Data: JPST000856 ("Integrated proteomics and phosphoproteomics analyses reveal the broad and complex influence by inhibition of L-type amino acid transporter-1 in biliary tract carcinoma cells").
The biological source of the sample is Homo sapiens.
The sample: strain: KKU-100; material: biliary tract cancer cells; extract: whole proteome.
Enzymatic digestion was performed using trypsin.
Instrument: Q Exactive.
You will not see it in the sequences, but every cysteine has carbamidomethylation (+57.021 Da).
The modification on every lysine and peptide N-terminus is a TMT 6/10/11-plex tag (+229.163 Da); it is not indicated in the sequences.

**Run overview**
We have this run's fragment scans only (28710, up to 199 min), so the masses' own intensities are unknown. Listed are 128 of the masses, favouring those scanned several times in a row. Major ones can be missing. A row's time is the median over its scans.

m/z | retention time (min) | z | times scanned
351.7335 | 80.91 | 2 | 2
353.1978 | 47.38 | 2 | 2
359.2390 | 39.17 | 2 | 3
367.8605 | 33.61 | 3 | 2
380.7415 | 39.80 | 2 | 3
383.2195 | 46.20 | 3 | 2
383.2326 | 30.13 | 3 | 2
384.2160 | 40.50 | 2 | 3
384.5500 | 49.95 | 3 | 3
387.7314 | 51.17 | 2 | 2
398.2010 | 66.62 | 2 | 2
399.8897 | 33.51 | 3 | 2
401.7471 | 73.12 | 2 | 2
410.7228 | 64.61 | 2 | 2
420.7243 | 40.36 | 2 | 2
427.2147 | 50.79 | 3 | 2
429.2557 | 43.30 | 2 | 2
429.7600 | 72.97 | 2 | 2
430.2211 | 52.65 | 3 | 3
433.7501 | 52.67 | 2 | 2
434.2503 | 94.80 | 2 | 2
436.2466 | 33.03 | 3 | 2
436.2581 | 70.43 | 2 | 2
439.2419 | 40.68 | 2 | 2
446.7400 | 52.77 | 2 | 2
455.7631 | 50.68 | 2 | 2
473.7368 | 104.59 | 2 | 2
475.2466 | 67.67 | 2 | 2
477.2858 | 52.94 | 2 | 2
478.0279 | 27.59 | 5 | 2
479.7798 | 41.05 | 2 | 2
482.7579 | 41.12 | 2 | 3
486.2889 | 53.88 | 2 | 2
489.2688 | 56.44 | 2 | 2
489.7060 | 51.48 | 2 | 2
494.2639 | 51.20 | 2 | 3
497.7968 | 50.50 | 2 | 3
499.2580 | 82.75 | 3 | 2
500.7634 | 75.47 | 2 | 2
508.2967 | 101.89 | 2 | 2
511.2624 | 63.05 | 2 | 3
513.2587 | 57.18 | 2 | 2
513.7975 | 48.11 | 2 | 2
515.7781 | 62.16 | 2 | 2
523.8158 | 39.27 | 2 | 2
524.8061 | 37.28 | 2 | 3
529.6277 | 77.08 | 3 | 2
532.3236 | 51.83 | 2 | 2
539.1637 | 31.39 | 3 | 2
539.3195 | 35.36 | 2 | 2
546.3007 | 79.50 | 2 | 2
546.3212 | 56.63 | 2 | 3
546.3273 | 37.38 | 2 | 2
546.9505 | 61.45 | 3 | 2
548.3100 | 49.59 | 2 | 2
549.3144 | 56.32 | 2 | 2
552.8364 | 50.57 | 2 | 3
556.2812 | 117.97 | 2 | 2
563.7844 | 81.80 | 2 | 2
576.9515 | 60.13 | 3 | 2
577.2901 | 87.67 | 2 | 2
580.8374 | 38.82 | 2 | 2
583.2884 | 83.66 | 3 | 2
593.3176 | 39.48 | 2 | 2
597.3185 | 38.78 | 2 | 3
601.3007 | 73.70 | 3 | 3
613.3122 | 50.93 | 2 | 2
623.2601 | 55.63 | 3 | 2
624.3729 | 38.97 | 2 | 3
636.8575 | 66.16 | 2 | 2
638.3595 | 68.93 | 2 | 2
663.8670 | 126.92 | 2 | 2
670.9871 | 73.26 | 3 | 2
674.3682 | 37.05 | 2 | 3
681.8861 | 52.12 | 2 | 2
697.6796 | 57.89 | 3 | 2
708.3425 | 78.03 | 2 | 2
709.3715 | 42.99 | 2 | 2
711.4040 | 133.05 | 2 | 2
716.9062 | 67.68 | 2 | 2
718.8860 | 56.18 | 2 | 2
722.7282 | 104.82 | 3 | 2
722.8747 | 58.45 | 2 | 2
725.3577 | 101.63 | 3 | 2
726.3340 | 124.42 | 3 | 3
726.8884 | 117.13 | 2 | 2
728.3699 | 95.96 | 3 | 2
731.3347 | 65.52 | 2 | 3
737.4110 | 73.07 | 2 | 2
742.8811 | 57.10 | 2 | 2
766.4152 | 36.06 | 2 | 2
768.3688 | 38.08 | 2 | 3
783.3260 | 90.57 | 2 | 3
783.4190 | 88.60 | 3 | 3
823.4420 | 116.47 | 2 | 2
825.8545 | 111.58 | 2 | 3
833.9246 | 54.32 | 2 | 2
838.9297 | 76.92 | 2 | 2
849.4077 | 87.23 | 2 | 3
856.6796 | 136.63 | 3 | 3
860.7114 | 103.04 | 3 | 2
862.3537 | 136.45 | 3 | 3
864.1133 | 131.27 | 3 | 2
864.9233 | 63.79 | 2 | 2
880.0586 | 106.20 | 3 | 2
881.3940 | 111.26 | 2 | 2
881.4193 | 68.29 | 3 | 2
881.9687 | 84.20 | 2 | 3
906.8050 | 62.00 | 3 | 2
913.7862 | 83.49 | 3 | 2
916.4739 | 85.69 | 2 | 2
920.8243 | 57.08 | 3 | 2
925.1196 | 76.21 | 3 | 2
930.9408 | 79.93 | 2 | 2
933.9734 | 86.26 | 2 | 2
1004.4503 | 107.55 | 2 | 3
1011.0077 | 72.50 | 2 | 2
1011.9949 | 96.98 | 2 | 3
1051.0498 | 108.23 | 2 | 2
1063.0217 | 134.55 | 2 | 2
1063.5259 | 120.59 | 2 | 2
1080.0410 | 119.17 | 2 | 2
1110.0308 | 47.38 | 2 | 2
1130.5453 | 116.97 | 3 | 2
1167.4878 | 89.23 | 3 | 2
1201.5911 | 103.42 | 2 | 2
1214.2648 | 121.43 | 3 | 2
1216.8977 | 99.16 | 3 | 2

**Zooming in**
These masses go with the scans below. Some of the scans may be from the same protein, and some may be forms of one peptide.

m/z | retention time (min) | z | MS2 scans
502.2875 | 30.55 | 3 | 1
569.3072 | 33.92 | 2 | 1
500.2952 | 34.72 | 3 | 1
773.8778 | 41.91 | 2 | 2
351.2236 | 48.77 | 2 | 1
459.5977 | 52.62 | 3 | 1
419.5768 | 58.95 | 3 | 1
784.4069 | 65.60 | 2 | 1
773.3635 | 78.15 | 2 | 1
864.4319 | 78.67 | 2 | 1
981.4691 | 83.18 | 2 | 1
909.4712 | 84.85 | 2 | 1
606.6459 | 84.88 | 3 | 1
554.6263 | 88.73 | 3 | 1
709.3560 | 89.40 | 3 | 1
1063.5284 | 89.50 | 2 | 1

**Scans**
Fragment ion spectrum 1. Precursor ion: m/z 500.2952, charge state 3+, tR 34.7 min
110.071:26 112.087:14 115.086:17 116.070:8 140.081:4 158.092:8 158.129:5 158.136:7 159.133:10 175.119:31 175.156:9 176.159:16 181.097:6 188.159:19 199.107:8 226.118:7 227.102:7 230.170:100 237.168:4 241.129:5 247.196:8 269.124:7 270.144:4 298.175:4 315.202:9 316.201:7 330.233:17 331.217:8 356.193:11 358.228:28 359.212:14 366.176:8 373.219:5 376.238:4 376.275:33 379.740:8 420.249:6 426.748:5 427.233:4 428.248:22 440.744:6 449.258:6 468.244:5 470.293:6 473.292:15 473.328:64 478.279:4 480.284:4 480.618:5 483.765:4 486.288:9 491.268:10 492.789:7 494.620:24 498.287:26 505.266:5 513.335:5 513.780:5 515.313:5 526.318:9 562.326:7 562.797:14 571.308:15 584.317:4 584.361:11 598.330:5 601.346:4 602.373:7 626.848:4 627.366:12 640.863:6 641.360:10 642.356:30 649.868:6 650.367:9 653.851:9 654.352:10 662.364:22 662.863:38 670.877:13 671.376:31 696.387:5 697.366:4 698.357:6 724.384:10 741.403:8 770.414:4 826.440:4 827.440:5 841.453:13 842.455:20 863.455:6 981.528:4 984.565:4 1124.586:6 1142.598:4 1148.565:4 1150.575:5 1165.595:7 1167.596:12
Peak assignments:
- y1 +K, 376.275
- y2 +P, 473.328
- y2(2+), 237.168
- y3 +E, 602.373
- y4(2+) +R, 379.740
- y6 +PE, 984.565
- y6(2+), 492.789
- b1 +E, 359.212
- b2 +R, 515.313
- b4 +PE, 741.403
- b5(2+) +R, 449.258
- b6(2+) +E, 513.780
- y3-H2O, 584.361
- y7-NH3(2+), 562.326
- b2-NH3, 498.287
- b3-NH3(2+), 298.175
- b4-NH3, 724.384
- b5-NH3(2+), 440.744
- b6-NH3(2+), 505.266
- a1, 331.217
- precursor-NH3(3+), 494.620
- imm. R-NH3, 112.087
- whole tag, 230.170
Peptide: ERPEREPK
How sure: confident, 99%
Protein: SH3 domain-containing kinase-binding protein 1 (SH3KBP1, Q96B97)

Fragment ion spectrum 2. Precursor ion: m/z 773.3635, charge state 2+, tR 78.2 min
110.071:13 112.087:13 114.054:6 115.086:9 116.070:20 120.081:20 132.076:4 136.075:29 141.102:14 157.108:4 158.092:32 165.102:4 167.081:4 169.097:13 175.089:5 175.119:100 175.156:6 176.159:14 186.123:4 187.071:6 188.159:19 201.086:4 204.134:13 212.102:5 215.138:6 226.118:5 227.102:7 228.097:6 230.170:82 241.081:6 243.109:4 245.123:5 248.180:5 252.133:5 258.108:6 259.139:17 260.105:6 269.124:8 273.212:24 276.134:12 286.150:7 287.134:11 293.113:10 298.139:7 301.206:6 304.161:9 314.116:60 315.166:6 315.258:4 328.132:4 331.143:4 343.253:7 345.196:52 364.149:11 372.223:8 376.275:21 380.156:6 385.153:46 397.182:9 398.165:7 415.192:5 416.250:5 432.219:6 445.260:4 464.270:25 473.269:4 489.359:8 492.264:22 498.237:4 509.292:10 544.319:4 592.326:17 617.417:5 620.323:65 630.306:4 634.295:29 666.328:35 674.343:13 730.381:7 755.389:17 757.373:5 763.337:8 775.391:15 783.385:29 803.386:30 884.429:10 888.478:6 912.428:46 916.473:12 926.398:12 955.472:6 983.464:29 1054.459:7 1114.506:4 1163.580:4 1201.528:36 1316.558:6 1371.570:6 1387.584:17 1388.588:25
Peak assignments:
- y1 +R, 175.119
- y2 +E, 304.161
- y3 +Q, 432.219
- y5 +AM, 634.295
- y6 +E, 763.337
- y7 +Y, 926.398
- y8 +Q, 1054.459
- y9 +F, 1201.528
- b1 +D, 345.196
- b2 +F, 492.264
- b3 +Q, 620.323
- b4 +Y, 783.385
- b5 +E, 912.428
- b6 +A, 983.464
- b7 +M, 1114.506
- y1-H2O, 157.108
- y1-NH3, 158.092
- y2-H2O, 286.150
- y2-NH3, 287.134
- y3-NH3, 415.192
- a2, 464.270
- a3, 592.326
- a4, 755.389
- a5, 884.429
- a6, 955.472
- EA internal, 201.086
- QE internal, 258.108
- MQ internal, 260.105
- FQ internal, 276.134
- YE internal, 293.113
- AMQ internal, 331.143
- YEA internal, 364.149
- imm. R-NH3, 112.087
- imm. F, 120.081
- imm. Y, 136.075
- whole tag, 230.170
Peptide: DFQYEAMQER
How sure: confident, 99%
Protein: Tuftelin-interacting protein 11 (TFIP11, Q9UBB9)

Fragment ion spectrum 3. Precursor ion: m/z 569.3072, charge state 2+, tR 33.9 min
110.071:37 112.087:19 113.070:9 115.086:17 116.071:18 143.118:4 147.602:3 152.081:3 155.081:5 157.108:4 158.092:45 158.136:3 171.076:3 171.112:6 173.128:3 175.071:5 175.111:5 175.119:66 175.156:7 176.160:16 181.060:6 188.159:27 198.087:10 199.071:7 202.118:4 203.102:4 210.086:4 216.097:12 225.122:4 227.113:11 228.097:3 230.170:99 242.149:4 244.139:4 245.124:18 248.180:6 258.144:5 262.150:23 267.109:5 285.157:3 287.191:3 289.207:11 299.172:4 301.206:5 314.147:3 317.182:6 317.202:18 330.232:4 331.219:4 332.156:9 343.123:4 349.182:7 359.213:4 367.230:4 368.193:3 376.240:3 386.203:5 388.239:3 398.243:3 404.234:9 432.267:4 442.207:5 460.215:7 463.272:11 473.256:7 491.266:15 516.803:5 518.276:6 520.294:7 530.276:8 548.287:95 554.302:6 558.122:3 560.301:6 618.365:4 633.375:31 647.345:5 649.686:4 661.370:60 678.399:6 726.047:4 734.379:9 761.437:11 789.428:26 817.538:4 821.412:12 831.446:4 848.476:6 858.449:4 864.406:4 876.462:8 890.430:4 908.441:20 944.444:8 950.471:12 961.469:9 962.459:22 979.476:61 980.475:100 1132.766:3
Peak assignments:
- y1 +R, 175.119
- y2 +S, 262.150
- y3 +S, 349.182
- y6 +GLQ, 647.345
- y7 +S, 734.379
- y8 +S, 821.412
- b1 +S, 317.202
- b2 +S, 404.234
- b3 +S, 491.266
- b4 +G, 548.287
- b5 +L, 661.370
- b6 +Q, 789.428
- b7 +S, 876.462
- y1-H2O, 157.108
- y1-NH3, 158.092
- y2-H2O, 244.139
- y2-NH3, 245.124
- y3-NH3, 332.156
- y4-NH3, 460.215
- b3-H2O, 473.256
- b4-H2O, 530.276
- b7-H2O, 858.449
- a1, 289.207
- a2, 376.240
- a3, 463.272
- a4, 520.294
- a5, 633.375
- a6, 761.437
- precursor-H2O(2+), 560.301
- SGL internal, 258.144
- GLQ internal, 299.172
- SGLQ internal, 386.203
- imm. R-NH3, 112.087
- whole tag, 230.170
Peptide: SSSGLQSSR
How sure: confident, 99%
Protein: CREB-regulated transcription coactivator 3 (CRTC3, Q6UUV7)

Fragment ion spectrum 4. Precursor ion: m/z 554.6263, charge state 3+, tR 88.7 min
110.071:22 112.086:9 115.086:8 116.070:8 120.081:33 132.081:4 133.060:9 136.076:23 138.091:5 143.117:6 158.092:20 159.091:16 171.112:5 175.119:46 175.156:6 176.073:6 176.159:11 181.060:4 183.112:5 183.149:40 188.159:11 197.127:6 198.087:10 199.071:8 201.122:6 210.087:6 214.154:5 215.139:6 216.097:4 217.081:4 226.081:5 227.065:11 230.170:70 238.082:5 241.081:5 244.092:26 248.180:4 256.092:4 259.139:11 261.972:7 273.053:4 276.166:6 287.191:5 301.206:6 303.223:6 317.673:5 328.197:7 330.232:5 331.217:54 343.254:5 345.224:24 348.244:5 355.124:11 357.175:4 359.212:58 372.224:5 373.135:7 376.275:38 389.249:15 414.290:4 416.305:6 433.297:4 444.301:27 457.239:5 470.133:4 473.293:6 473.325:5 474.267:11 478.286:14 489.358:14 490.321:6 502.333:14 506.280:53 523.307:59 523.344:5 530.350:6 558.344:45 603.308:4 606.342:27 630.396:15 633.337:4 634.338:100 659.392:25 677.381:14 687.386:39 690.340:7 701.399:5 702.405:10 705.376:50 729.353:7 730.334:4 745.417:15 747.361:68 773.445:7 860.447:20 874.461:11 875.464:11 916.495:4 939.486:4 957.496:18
Peak assignments:
- y1 +R, 175.119
- y3 +GL, 345.224
- y4 +E, 474.267
- y5 +E, 603.308
- y6 +S, 690.340
- y7 +G, 747.361
- y8 +I, 860.447
- y9 +P, 957.496
- b1 +E, 359.212
- b2 +F, 506.280
- b3 +Q, 634.338
- b4 +A, 705.376
- y1-NH3, 158.092
- y3-NH3, 328.197
- y4-NH3, 457.239
- y7-H2O, 729.353
- y7-NH3, 730.334
- y9-H2O, 939.486
- a1, 331.217
- a2, 478.286
- a3, 606.342
- a4, 677.381
- IG-CO internal, 143.117
- IG internal, 171.112
- SE-H2O internal, 199.071
- SE internal, 217.081
- imm. R-NH3, 112.086
- imm. F, 120.081
- whole tag, 230.170
Peptide: EFQAPIGSEEGLR
How sure: confident, 99%
Protein: Exonuclease 3'-5' domain-containing protein 2 (EXD2, Q9NVH0)

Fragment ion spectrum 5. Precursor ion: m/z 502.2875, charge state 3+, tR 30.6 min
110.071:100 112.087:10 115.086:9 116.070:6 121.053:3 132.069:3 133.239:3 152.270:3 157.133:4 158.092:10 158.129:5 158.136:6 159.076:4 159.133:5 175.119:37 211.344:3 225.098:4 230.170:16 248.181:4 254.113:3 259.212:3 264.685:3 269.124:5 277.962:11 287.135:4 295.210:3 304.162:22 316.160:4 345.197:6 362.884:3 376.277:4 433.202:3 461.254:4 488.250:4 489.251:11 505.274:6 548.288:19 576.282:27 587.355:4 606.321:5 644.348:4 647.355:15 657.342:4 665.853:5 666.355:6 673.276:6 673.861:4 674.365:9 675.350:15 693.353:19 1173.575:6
Peak assignments: nothing assigned
Peptide: no peptide assigned
A peptide near this m/z would explain some peaks: DGSSVHSTTASAR [z=3] - y1 175.119, b3 489.251, y5 505.274, b4 576.282, y6 606.321, b5 675.350, y7 693.353

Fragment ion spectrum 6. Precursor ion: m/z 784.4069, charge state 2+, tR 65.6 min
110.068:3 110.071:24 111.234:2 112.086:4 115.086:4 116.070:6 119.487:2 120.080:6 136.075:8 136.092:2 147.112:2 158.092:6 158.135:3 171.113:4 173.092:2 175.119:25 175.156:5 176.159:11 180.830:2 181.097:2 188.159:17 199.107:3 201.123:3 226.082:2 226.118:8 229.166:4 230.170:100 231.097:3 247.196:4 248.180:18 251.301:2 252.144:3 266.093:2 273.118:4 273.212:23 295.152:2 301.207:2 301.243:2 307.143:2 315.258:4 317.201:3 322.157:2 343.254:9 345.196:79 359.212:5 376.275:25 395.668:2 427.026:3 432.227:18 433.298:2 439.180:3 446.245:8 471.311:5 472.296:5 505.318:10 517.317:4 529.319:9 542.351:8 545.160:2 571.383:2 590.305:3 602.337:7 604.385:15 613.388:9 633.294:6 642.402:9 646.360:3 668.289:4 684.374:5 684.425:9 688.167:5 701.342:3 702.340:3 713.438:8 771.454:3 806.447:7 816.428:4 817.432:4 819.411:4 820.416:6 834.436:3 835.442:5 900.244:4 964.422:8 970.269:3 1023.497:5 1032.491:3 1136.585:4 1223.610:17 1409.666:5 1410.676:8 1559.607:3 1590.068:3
Peak assignments:
- y1 +K, 376.275
- y2 +E, 505.318
- y3 +V, 604.385
- y5 +SD, 806.447
- y7 +GC, 1023.497
- y8 +I, 1136.585
- y9 +S, 1223.610
- b1 +N[Deamidated], 345.196
- b2 +S, 432.227
- b4 +IG, 602.337
- b7 +CSD, 964.422
- a1, 317.201
- a3, 517.317
- whole tag, 230.170
Peptide: N[Deamidated]SIGCSDVEK
How sure: confident, 99%
Protein: PAX3- and PAX7-binding protein 1 (PAXBP1, Q9Y5B6)

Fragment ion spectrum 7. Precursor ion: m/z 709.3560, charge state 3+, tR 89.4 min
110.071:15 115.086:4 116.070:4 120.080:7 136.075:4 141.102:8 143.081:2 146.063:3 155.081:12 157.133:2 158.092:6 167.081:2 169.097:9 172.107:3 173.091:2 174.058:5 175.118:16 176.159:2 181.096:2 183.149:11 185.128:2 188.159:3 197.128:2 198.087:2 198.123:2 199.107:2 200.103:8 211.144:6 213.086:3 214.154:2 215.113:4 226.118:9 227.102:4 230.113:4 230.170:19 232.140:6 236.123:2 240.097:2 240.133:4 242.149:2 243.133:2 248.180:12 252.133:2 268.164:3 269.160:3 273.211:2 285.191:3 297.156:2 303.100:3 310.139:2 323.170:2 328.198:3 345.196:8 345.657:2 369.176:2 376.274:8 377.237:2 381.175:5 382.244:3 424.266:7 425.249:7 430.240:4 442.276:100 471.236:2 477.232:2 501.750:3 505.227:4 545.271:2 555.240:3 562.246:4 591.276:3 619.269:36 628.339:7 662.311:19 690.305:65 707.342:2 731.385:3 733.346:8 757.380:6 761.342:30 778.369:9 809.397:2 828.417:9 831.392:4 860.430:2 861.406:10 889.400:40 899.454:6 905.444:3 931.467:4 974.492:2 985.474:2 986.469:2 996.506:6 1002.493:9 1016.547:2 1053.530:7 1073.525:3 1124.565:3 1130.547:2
Peak assignments:
- y1 +R, 175.118
- y2 +G, 232.140
- y4 +PL, 442.276
- y6 +AD, 628.339
- y7 +E, 757.380
- y8 +A, 828.417
- y9 +A, 899.454
- y10 +P, 996.506
- y11 +G, 1053.530
- y12 +A, 1124.565
- b1 +D, 345.196
- b2 +C, 505.227
- b3 +G, 562.246
- b4 +G, 619.269
- b5 +A, 690.305
- b6 +A, 761.342
- b7 +Q, 889.400
- b8 +L, 1002.493
- b9 +A, 1073.525
- b10 +G, 1130.547
- y1-NH3, 158.092
- y2-NH3, 215.113
- y3-NH3, 328.198
- y4-H2O, 424.266
- y4-NH3, 425.249
- a2, 477.232
- a4, 591.276
- a5, 662.311
- a6, 733.346
- a7, 861.406
- a8, 974.492
- AA-CO internal, 115.086
- PA-CO internal, 141.102
- AA internal, 143.081
- GP internal, 155.081
- LA-CO internal, 157.133
- PA internal, 169.097
- AQ-CO internal, 172.107
- PL-CO internal, 183.149
- LA internal, 185.128
- AQ internal, 200.103
- PL internal, 211.144
- DP internal, 213.086
- QL-CO internal, 214.154
- AGP internal, 226.118
- PAA internal, 240.133
- QL internal, 242.149
- PLG internal, 268.164
- AGPA internal, 297.156
- PAAE internal, 369.176
- PAAEAD internal, 555.240
- whole tag, 230.170
Peptide: DCGGAAQLAGPAAEADPLGR
How sure: confident, 99%
Protein: E3 ubiquitin-protein ligase RNF114 (RNF114, Q9Y508)

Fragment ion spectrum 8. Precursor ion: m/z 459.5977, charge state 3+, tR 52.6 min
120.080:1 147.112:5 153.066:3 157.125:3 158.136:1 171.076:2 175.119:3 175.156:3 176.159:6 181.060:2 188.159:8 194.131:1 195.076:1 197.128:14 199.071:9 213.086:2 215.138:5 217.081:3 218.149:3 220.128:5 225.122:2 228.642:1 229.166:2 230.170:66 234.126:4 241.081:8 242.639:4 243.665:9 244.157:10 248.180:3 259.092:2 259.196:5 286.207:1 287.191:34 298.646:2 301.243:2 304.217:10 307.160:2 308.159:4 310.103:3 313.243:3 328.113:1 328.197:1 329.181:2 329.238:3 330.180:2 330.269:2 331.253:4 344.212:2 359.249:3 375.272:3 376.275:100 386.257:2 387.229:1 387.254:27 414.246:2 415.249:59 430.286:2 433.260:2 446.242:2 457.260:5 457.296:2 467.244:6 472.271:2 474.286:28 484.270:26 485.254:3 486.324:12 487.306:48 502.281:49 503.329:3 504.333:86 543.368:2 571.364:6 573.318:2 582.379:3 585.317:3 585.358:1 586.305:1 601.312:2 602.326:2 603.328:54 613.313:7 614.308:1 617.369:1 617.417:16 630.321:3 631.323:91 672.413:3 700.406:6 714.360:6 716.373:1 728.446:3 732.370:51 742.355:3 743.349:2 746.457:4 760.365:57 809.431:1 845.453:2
Peak assignments:
- y1 +K, 376.275
- y2 +Q, 504.333
- y3 +I, 617.417
- y4 +E, 746.457
- b1 +G, 287.191
- b2 +Q, 415.249
- b3 +S, 502.281
- b4 +E, 631.323
- b5 +E, 760.365
- y1-NH3, 359.249
- y2-H2O, 486.324
- y2-NH3, 487.306
- y2-NH3(2+), 244.157
- y4-H2O, 728.446
- b3-H2O, 484.270
- b3-NH3, 485.254
- b4-H2O, 613.313
- b5-H2O, 742.355
- a1, 259.196
- a2, 387.254
- a3, 474.286
- a4, 603.328
- a5, 732.370
- SE-H2O internal, 199.071
- SE internal, 217.081
- EE-H2O internal, 241.081
- EE internal, 259.092
- whole tag, 230.170
Peptide: GQSEEIQK
How sure: confident, 99%
Protein: Large ribosomal subunit protein eL24 (RPL24, P83731)

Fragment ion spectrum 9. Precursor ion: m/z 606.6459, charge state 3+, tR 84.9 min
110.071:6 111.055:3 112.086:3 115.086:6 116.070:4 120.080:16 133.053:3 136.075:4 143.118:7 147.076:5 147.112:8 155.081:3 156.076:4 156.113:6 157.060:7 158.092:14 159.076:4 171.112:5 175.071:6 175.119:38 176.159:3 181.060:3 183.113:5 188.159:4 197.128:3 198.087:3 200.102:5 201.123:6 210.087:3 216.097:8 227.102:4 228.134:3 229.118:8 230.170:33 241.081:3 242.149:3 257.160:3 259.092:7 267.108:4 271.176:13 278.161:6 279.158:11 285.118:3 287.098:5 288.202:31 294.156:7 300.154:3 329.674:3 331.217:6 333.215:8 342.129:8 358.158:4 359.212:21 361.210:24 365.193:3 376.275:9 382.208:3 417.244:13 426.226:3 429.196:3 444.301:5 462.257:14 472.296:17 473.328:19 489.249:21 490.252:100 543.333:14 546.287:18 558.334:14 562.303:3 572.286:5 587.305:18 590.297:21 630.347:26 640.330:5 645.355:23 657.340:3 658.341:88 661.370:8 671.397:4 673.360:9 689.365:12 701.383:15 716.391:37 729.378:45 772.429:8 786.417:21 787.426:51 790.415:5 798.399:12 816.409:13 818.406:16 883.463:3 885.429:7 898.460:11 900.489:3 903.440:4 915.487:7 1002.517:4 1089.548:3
Peak assignments:
- y1 +R, 175.119
- y2 +L, 288.202
- y3 +E, 417.244
- y4 +E, 546.287
- y5 +V, 645.355
- y6 +A, 716.391
- y7 +A, 787.426
- y8 +Q, 915.487
- y9 +S, 1002.517
- y10 +S, 1089.548
- b1 +M, 361.210
- b2 +E, 490.252
- b3 +P, 587.305
- b4 +A, 658.341
- b5 +A, 729.378
- b6 +S, 816.409
- b7 +S, 903.440
- y1-NH3, 158.092
- y2-NH3, 271.176
- y8-NH3, 898.460
- y11-NH3(2+), 572.286
- b4-H2O, 640.330
- b6-H2O, 798.399
- b7-H2O, 885.429
- a1, 333.215
- a2, 462.257
- a4, 630.347
- a5, 701.383
- AV-CO internal, 143.118
- SS-CO internal, 147.076
- SS-H2O internal, 157.060
- AS internal, 159.076
- AV internal, 171.112
- SS internal, 175.071
- SQ-H2O internal, 198.087
- QA internal, 200.102
- VE-CO internal, 201.123
- SQ internal, 216.097
- EP internal, 227.102
- VE internal, 229.118
- EE-H2O internal, 241.081
- AAV internal, 242.149
- EE internal, 259.092
- AVE internal, 300.154
- VEE internal, 358.158
- AVEE internal, 429.196
- imm. R-NH3, 112.086
- whole tag, 230.170
Peptide: MEPAASSQAAVEELR
How sure: confident, 99%
Protein: SH3 domain-containing kinase-binding protein 1 (SH3KBP1, Q96B97)

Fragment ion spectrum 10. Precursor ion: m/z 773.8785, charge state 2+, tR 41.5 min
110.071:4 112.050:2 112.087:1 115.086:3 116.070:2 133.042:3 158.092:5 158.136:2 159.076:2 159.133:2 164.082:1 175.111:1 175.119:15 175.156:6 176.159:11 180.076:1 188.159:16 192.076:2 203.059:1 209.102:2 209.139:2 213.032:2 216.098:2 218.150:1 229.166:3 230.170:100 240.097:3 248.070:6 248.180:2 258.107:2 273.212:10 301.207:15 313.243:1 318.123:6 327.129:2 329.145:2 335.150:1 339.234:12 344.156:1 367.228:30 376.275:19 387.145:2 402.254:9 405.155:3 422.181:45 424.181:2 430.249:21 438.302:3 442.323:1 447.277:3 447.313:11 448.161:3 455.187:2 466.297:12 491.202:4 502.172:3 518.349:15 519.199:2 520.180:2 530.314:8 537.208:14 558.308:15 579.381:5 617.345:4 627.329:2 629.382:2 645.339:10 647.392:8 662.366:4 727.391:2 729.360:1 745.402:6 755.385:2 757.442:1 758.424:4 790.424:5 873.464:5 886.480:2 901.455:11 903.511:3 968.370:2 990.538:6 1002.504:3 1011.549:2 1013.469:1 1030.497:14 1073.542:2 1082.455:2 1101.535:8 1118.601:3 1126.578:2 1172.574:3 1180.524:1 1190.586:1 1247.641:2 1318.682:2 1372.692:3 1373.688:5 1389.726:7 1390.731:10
Peak assignments:
- y1 +R, 175.119
- y2 +C, 335.150
- y3 +S, 422.181
- y4 +N[Deamidated], 537.208
- y9, 968.370
- y11 +VL, 1180.524
- b1 +H, 367.228
- b2 +V, 466.297
- b3 +L, 579.381
- y1-NH3, 158.092
- y2-NH3, 318.123
- y3-NH3, 405.155
- y4-H2O, 519.199
- y4-NH3, 520.180
- a1, 339.234
- a2, 438.302
- GSA internal, 216.098
- imm. H, 110.071
- imm. R-NH3, 112.087
- imm. C(cam), 133.042
- whole tag, 230.170
Peptide: HVLTGSADN[Deamidated]SCR
How sure: confident, 99%
Protein: Eukaryotic translation initiation factor 3 subunit I (EIF3I, Q13347)

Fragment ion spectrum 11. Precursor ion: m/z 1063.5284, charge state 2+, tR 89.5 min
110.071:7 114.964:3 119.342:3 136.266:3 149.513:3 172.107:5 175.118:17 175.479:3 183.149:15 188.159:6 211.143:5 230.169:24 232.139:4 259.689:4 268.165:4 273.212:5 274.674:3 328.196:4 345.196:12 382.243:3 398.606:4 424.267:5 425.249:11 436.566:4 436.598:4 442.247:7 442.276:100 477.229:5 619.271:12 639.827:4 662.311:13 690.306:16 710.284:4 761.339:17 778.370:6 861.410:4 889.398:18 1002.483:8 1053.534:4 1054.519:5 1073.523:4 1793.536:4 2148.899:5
The same neutral mass as scan 7, at another charge and at about the same time. Shared peaks include scan 7's b6, b7, b8, b9, y1, y2, y4 and y11.
Peak assignments:
- y1 +R, 175.118
- y2 +G, 232.139
- y4 +PL, 442.276
- y11, 1053.534
- b1 +D, 345.196
- b4 +CGG, 619.271
- b5 +A, 690.306
- b6 +A, 761.339
- b7 +Q, 889.398
- b8 +L, 1002.483
- b9 +A, 1073.523
- y3-NH3, 328.196
- y4-H2O, 424.267
- y4-NH3, 425.249
- a2, 477.229
- a5, 662.311
- a7, 861.410
- precursor-H2O(2+), 1054.519
- PL-CO internal, 183.149
- PL internal, 211.143
- PLG internal, 268.165
- whole tag, 230.169
Peptide: DCGGAAQLAGPAAEADPLGR
How sure: confident, 99%
Protein: E3 ubiquitin-protein ligase RNF114 (RNF114, Q9Y508)

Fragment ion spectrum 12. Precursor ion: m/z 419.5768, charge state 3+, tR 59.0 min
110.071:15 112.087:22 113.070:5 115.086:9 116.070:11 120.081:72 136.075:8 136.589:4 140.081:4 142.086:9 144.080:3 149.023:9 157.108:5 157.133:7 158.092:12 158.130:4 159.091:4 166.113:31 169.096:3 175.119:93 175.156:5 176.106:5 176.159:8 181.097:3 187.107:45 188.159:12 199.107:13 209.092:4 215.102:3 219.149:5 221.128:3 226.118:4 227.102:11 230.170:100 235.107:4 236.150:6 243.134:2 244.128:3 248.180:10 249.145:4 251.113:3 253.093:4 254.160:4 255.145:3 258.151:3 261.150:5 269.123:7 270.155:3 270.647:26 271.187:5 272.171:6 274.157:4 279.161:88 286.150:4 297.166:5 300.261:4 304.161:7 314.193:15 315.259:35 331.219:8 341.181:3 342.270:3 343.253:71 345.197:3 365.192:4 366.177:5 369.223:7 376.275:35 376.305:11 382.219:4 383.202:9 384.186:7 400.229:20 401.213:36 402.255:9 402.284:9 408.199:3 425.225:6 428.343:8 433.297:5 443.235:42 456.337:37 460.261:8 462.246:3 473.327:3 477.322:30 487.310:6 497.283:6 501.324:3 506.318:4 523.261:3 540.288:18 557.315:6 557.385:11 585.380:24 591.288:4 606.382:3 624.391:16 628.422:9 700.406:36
Peak assignments:
- y1 +R, 175.119
- y2 +R, 331.219
- y2(2+), 166.113
- y3 +E, 460.261
- y4 +P, 557.315
- y4(2+), 279.161
- b1 +L, 343.253
- b2 +L, 456.337
- b3 +E, 585.380
- b4 +D, 700.406
- y1-H2O, 157.108
- y1-NH3, 158.092
- y2-NH3, 314.193
- y3-NH3, 443.235
- y4-NH3, 540.288
- y4-H2O(2+), 270.155
- y4-NH3(2+), 270.647
- a1, 315.259
- a2, 428.343
- a3, 557.385
- PE-CO internal, 199.107
- PE-H2O internal, 209.092
- PE internal, 227.102
- LE internal, 243.134
- ER internal, 286.150
- PER-H2O internal, 365.192
- PER internal, 383.202
- imm. R-NH3, 112.087
- whole tag, 230.170
Peptide: LLEDPERR
How sure: confident, 99%
Protein: Exonuclease 3'-5' domain-containing protein 2 (EXD2, Q9NVH0)

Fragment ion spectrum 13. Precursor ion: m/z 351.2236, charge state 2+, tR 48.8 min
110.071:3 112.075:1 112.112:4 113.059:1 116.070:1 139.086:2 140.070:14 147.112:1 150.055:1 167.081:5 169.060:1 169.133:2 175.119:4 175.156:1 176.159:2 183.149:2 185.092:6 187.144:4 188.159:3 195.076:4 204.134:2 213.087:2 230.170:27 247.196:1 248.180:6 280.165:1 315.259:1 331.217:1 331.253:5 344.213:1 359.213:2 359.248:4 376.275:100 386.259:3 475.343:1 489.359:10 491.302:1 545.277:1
Peak assignments: nothing assigned
Peptide: unknown

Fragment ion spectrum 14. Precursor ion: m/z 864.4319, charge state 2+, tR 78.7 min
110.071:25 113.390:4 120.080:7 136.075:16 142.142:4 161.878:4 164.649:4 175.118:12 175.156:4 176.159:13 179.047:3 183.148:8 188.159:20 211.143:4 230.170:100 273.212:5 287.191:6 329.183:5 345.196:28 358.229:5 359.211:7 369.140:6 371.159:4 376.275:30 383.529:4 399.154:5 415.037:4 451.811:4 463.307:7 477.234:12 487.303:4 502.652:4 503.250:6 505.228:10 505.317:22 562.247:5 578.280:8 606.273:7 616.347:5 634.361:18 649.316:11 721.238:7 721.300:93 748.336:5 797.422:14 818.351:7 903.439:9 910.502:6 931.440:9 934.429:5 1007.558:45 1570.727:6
Peak assignments:
- y1 +K, 376.275
- y2 +E, 505.317
- y3 +E, 634.361
- y4 +Y, 797.422
- y5 +L, 910.502
- y6 +P, 1007.558
- b1 +D, 345.196
- b2 +C, 505.228
- b3 +T, 606.273
- b4 +D, 721.300
- b5 +P, 818.351
- b6 +L, 931.440
- y2-H2O, 487.303
- y3-H2O, 616.347
- a2, 477.234
- a3, 578.280
- a6, 903.439
- PL-CO internal, 183.148
- PL internal, 211.143
- PLYE internal, 503.250
- imm. Y, 136.075
- whole tag, 230.170
Peptide: DCTDPLYEEK
How sure: confident, 99%
Protein: Thrombospondin type-1 domain-containing protein 7A (THSD7A, Q9UPZ6)

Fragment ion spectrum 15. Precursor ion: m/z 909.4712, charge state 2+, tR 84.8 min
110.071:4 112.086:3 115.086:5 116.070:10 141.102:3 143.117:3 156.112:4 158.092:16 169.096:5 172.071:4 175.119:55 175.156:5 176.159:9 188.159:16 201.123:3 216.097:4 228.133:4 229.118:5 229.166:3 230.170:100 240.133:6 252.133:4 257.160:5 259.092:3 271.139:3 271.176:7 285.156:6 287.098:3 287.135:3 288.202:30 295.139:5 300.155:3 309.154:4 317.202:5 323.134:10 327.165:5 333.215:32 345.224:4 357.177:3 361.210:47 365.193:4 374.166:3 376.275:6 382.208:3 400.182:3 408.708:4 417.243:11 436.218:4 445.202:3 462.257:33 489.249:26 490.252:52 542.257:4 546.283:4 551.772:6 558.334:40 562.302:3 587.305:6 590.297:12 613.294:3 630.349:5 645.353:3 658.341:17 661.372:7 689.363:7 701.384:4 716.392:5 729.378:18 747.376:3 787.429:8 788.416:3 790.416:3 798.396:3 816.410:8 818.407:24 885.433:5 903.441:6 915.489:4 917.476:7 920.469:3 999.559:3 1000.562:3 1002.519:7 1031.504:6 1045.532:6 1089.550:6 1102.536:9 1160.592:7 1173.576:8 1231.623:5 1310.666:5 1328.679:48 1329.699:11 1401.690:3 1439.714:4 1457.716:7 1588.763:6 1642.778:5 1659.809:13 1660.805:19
The same neutral mass as scan 9, at another charge and at about the same time. The peaks in common include scan 9's y3, y4, y5, y6, y7, y8, y9 and y10.
Peak assignments:
- y1 +R, 175.119
- y2 +L, 288.202
- y3 +E, 417.243
- y4 +E, 546.283
- y5 +V, 645.353
- y6 +A, 716.392
- y7 +A, 787.429
- y8 +Q, 915.489
- y9 +S, 1002.519
- y10 +S, 1089.550
- y11 +A, 1160.592
- y12 +A, 1231.623
- y13 +P, 1328.679
- y14 +E, 1457.716
- b1 +M, 361.210
- b2 +E, 490.252
- b3 +P, 587.305
- b4 +A, 658.341
- b5 +A, 729.378
- b6 +S, 816.410
- b7 +S, 903.441
- b8 +Q, 1031.504
- b9 +A, 1102.536
- b10 +A, 1173.576
- b12 +VE, 1401.690
- y1-NH3, 158.092
- y2-NH3, 271.176
- y13-H2O, 1310.666
- y14-H2O, 1439.714
- b6-H2O, 798.396
- b7-H2O, 885.433
- a1, 333.215
- a2, 462.257
- a4, 630.349
- a5, 701.384
- a6, 788.416
- PA-CO internal, 141.102
- PA internal, 169.096
- VE-CO internal, 201.123
- SQ internal, 216.097
- VE internal, 229.118
- PAA internal, 240.133
- EE internal, 259.092
- QAA internal, 271.139
- SQA internal, 287.135
- AVE internal, 300.155
- PAAS internal, 327.165
- ASSQ internal, 374.166
- PAASSQ internal, 542.257
- imm. R-NH3, 112.086
- whole tag, 230.170
Peptide: MEPAASSQAAVEELR
How sure: confident, 99%
Protein: SH3 domain-containing kinase-binding protein 1 (SH3KBP1, Q96B97)

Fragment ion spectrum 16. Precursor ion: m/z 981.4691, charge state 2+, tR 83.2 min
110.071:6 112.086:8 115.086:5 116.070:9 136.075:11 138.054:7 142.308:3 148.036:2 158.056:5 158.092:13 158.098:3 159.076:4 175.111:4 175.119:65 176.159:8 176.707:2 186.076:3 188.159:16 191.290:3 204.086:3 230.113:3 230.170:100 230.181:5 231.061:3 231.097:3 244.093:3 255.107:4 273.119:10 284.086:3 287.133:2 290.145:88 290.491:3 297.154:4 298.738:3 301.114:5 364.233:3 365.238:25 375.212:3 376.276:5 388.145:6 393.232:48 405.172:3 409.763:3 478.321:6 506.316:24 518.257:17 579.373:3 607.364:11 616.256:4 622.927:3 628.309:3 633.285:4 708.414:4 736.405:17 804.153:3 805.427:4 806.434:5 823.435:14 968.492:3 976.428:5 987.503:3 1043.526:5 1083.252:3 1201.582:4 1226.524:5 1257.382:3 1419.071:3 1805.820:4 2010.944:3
Peak assignments:
- y1 +R, 175.119
- y2 +D, 290.145
- y3 +D, 405.172
- y4 +I, 518.257
- y5 +D, 633.285
- y9, 976.428
- y11 +SY, 1226.524
- b1 +Y, 393.232
- b2 +L, 506.316
- b3 +T, 607.364
- b4 +E, 736.405
- b5 +S, 823.435
- b7 +YG, 1043.526
- b9 +TG, 1201.582
- y1-NH3, 158.092
- y2-NH3, 273.119
- y3-NH3, 388.145
- y5-NH3, 616.256
- b5-H2O, 805.427
- b6-H2O, 968.492
- a1, 365.238
- a2, 478.321
- a3, 579.373
- a4, 708.414
- GT internal, 159.076
- DD internal, 231.061
- TE internal, 231.097
- QD internal, 244.093
- TGQ internal, 287.133
- GQD internal, 301.114
- imm. R-NH3, 112.086
- imm. Y, 136.075
- whole tag, 230.170
Peptide: YLTESYGTGQDIDDR
How sure: confident, 99%
Protein: Unconventional myosin-VI (MYO6, Q9UM54)

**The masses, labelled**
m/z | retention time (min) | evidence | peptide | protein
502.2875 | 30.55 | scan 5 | unknown | -
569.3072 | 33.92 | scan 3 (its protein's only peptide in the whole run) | SSSGLQSSR | CRTC3 (rests on one peptide)
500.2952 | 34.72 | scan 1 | ERPEREPK | SH3KBP1
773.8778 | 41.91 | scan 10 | HVLTGSADN[Deamidated]SCR | EIF3I
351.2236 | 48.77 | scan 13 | unknown | -
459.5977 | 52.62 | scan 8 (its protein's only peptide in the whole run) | GQSEEIQK | RPL24 (rests on one peptide)
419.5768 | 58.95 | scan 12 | LLEDPERR | EXD2
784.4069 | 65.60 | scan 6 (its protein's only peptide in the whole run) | N[Deamidated]SIGCSDVEK | PAXBP1 (rests on one peptide)
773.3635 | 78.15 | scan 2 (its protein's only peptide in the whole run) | DFQYEAMQER | TFIP11 (rests on one peptide)
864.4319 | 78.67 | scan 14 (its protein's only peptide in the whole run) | DCTDPLYEEK | THSD7A (rests on one peptide)
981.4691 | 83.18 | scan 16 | YLTESYGTGQDIDDR | MYO6
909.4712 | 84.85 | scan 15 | MEPAASSQAAVEELR | SH3KBP1
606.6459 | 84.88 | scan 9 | MEPAASSQAAVEELR | SH3KBP1
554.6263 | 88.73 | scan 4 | EFQAPIGSEEGLR | EXD2
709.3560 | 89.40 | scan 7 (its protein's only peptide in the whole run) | DCGGAAQLAGPAAEADPLGR | RNF114 (rests on one peptide)
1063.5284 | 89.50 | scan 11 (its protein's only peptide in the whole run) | DCGGAAQLAGPAAEADPLGR | RNF114 (rests on one peptide)

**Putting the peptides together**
- Scans 1, 9 and 15: 2 peptides of SH3 domain-containing kinase-binding protein 1 (SH3KBP1, Q96B97). These scans cover residues 380-387 and 599-613 of its 665 residues.
- Scans 4 and 12: 2 peptides of Exonuclease 3'-5' domain-containing protein 2 (EXD2, Q9NVH0). These scans cover residues 480-500 of its 621 residues.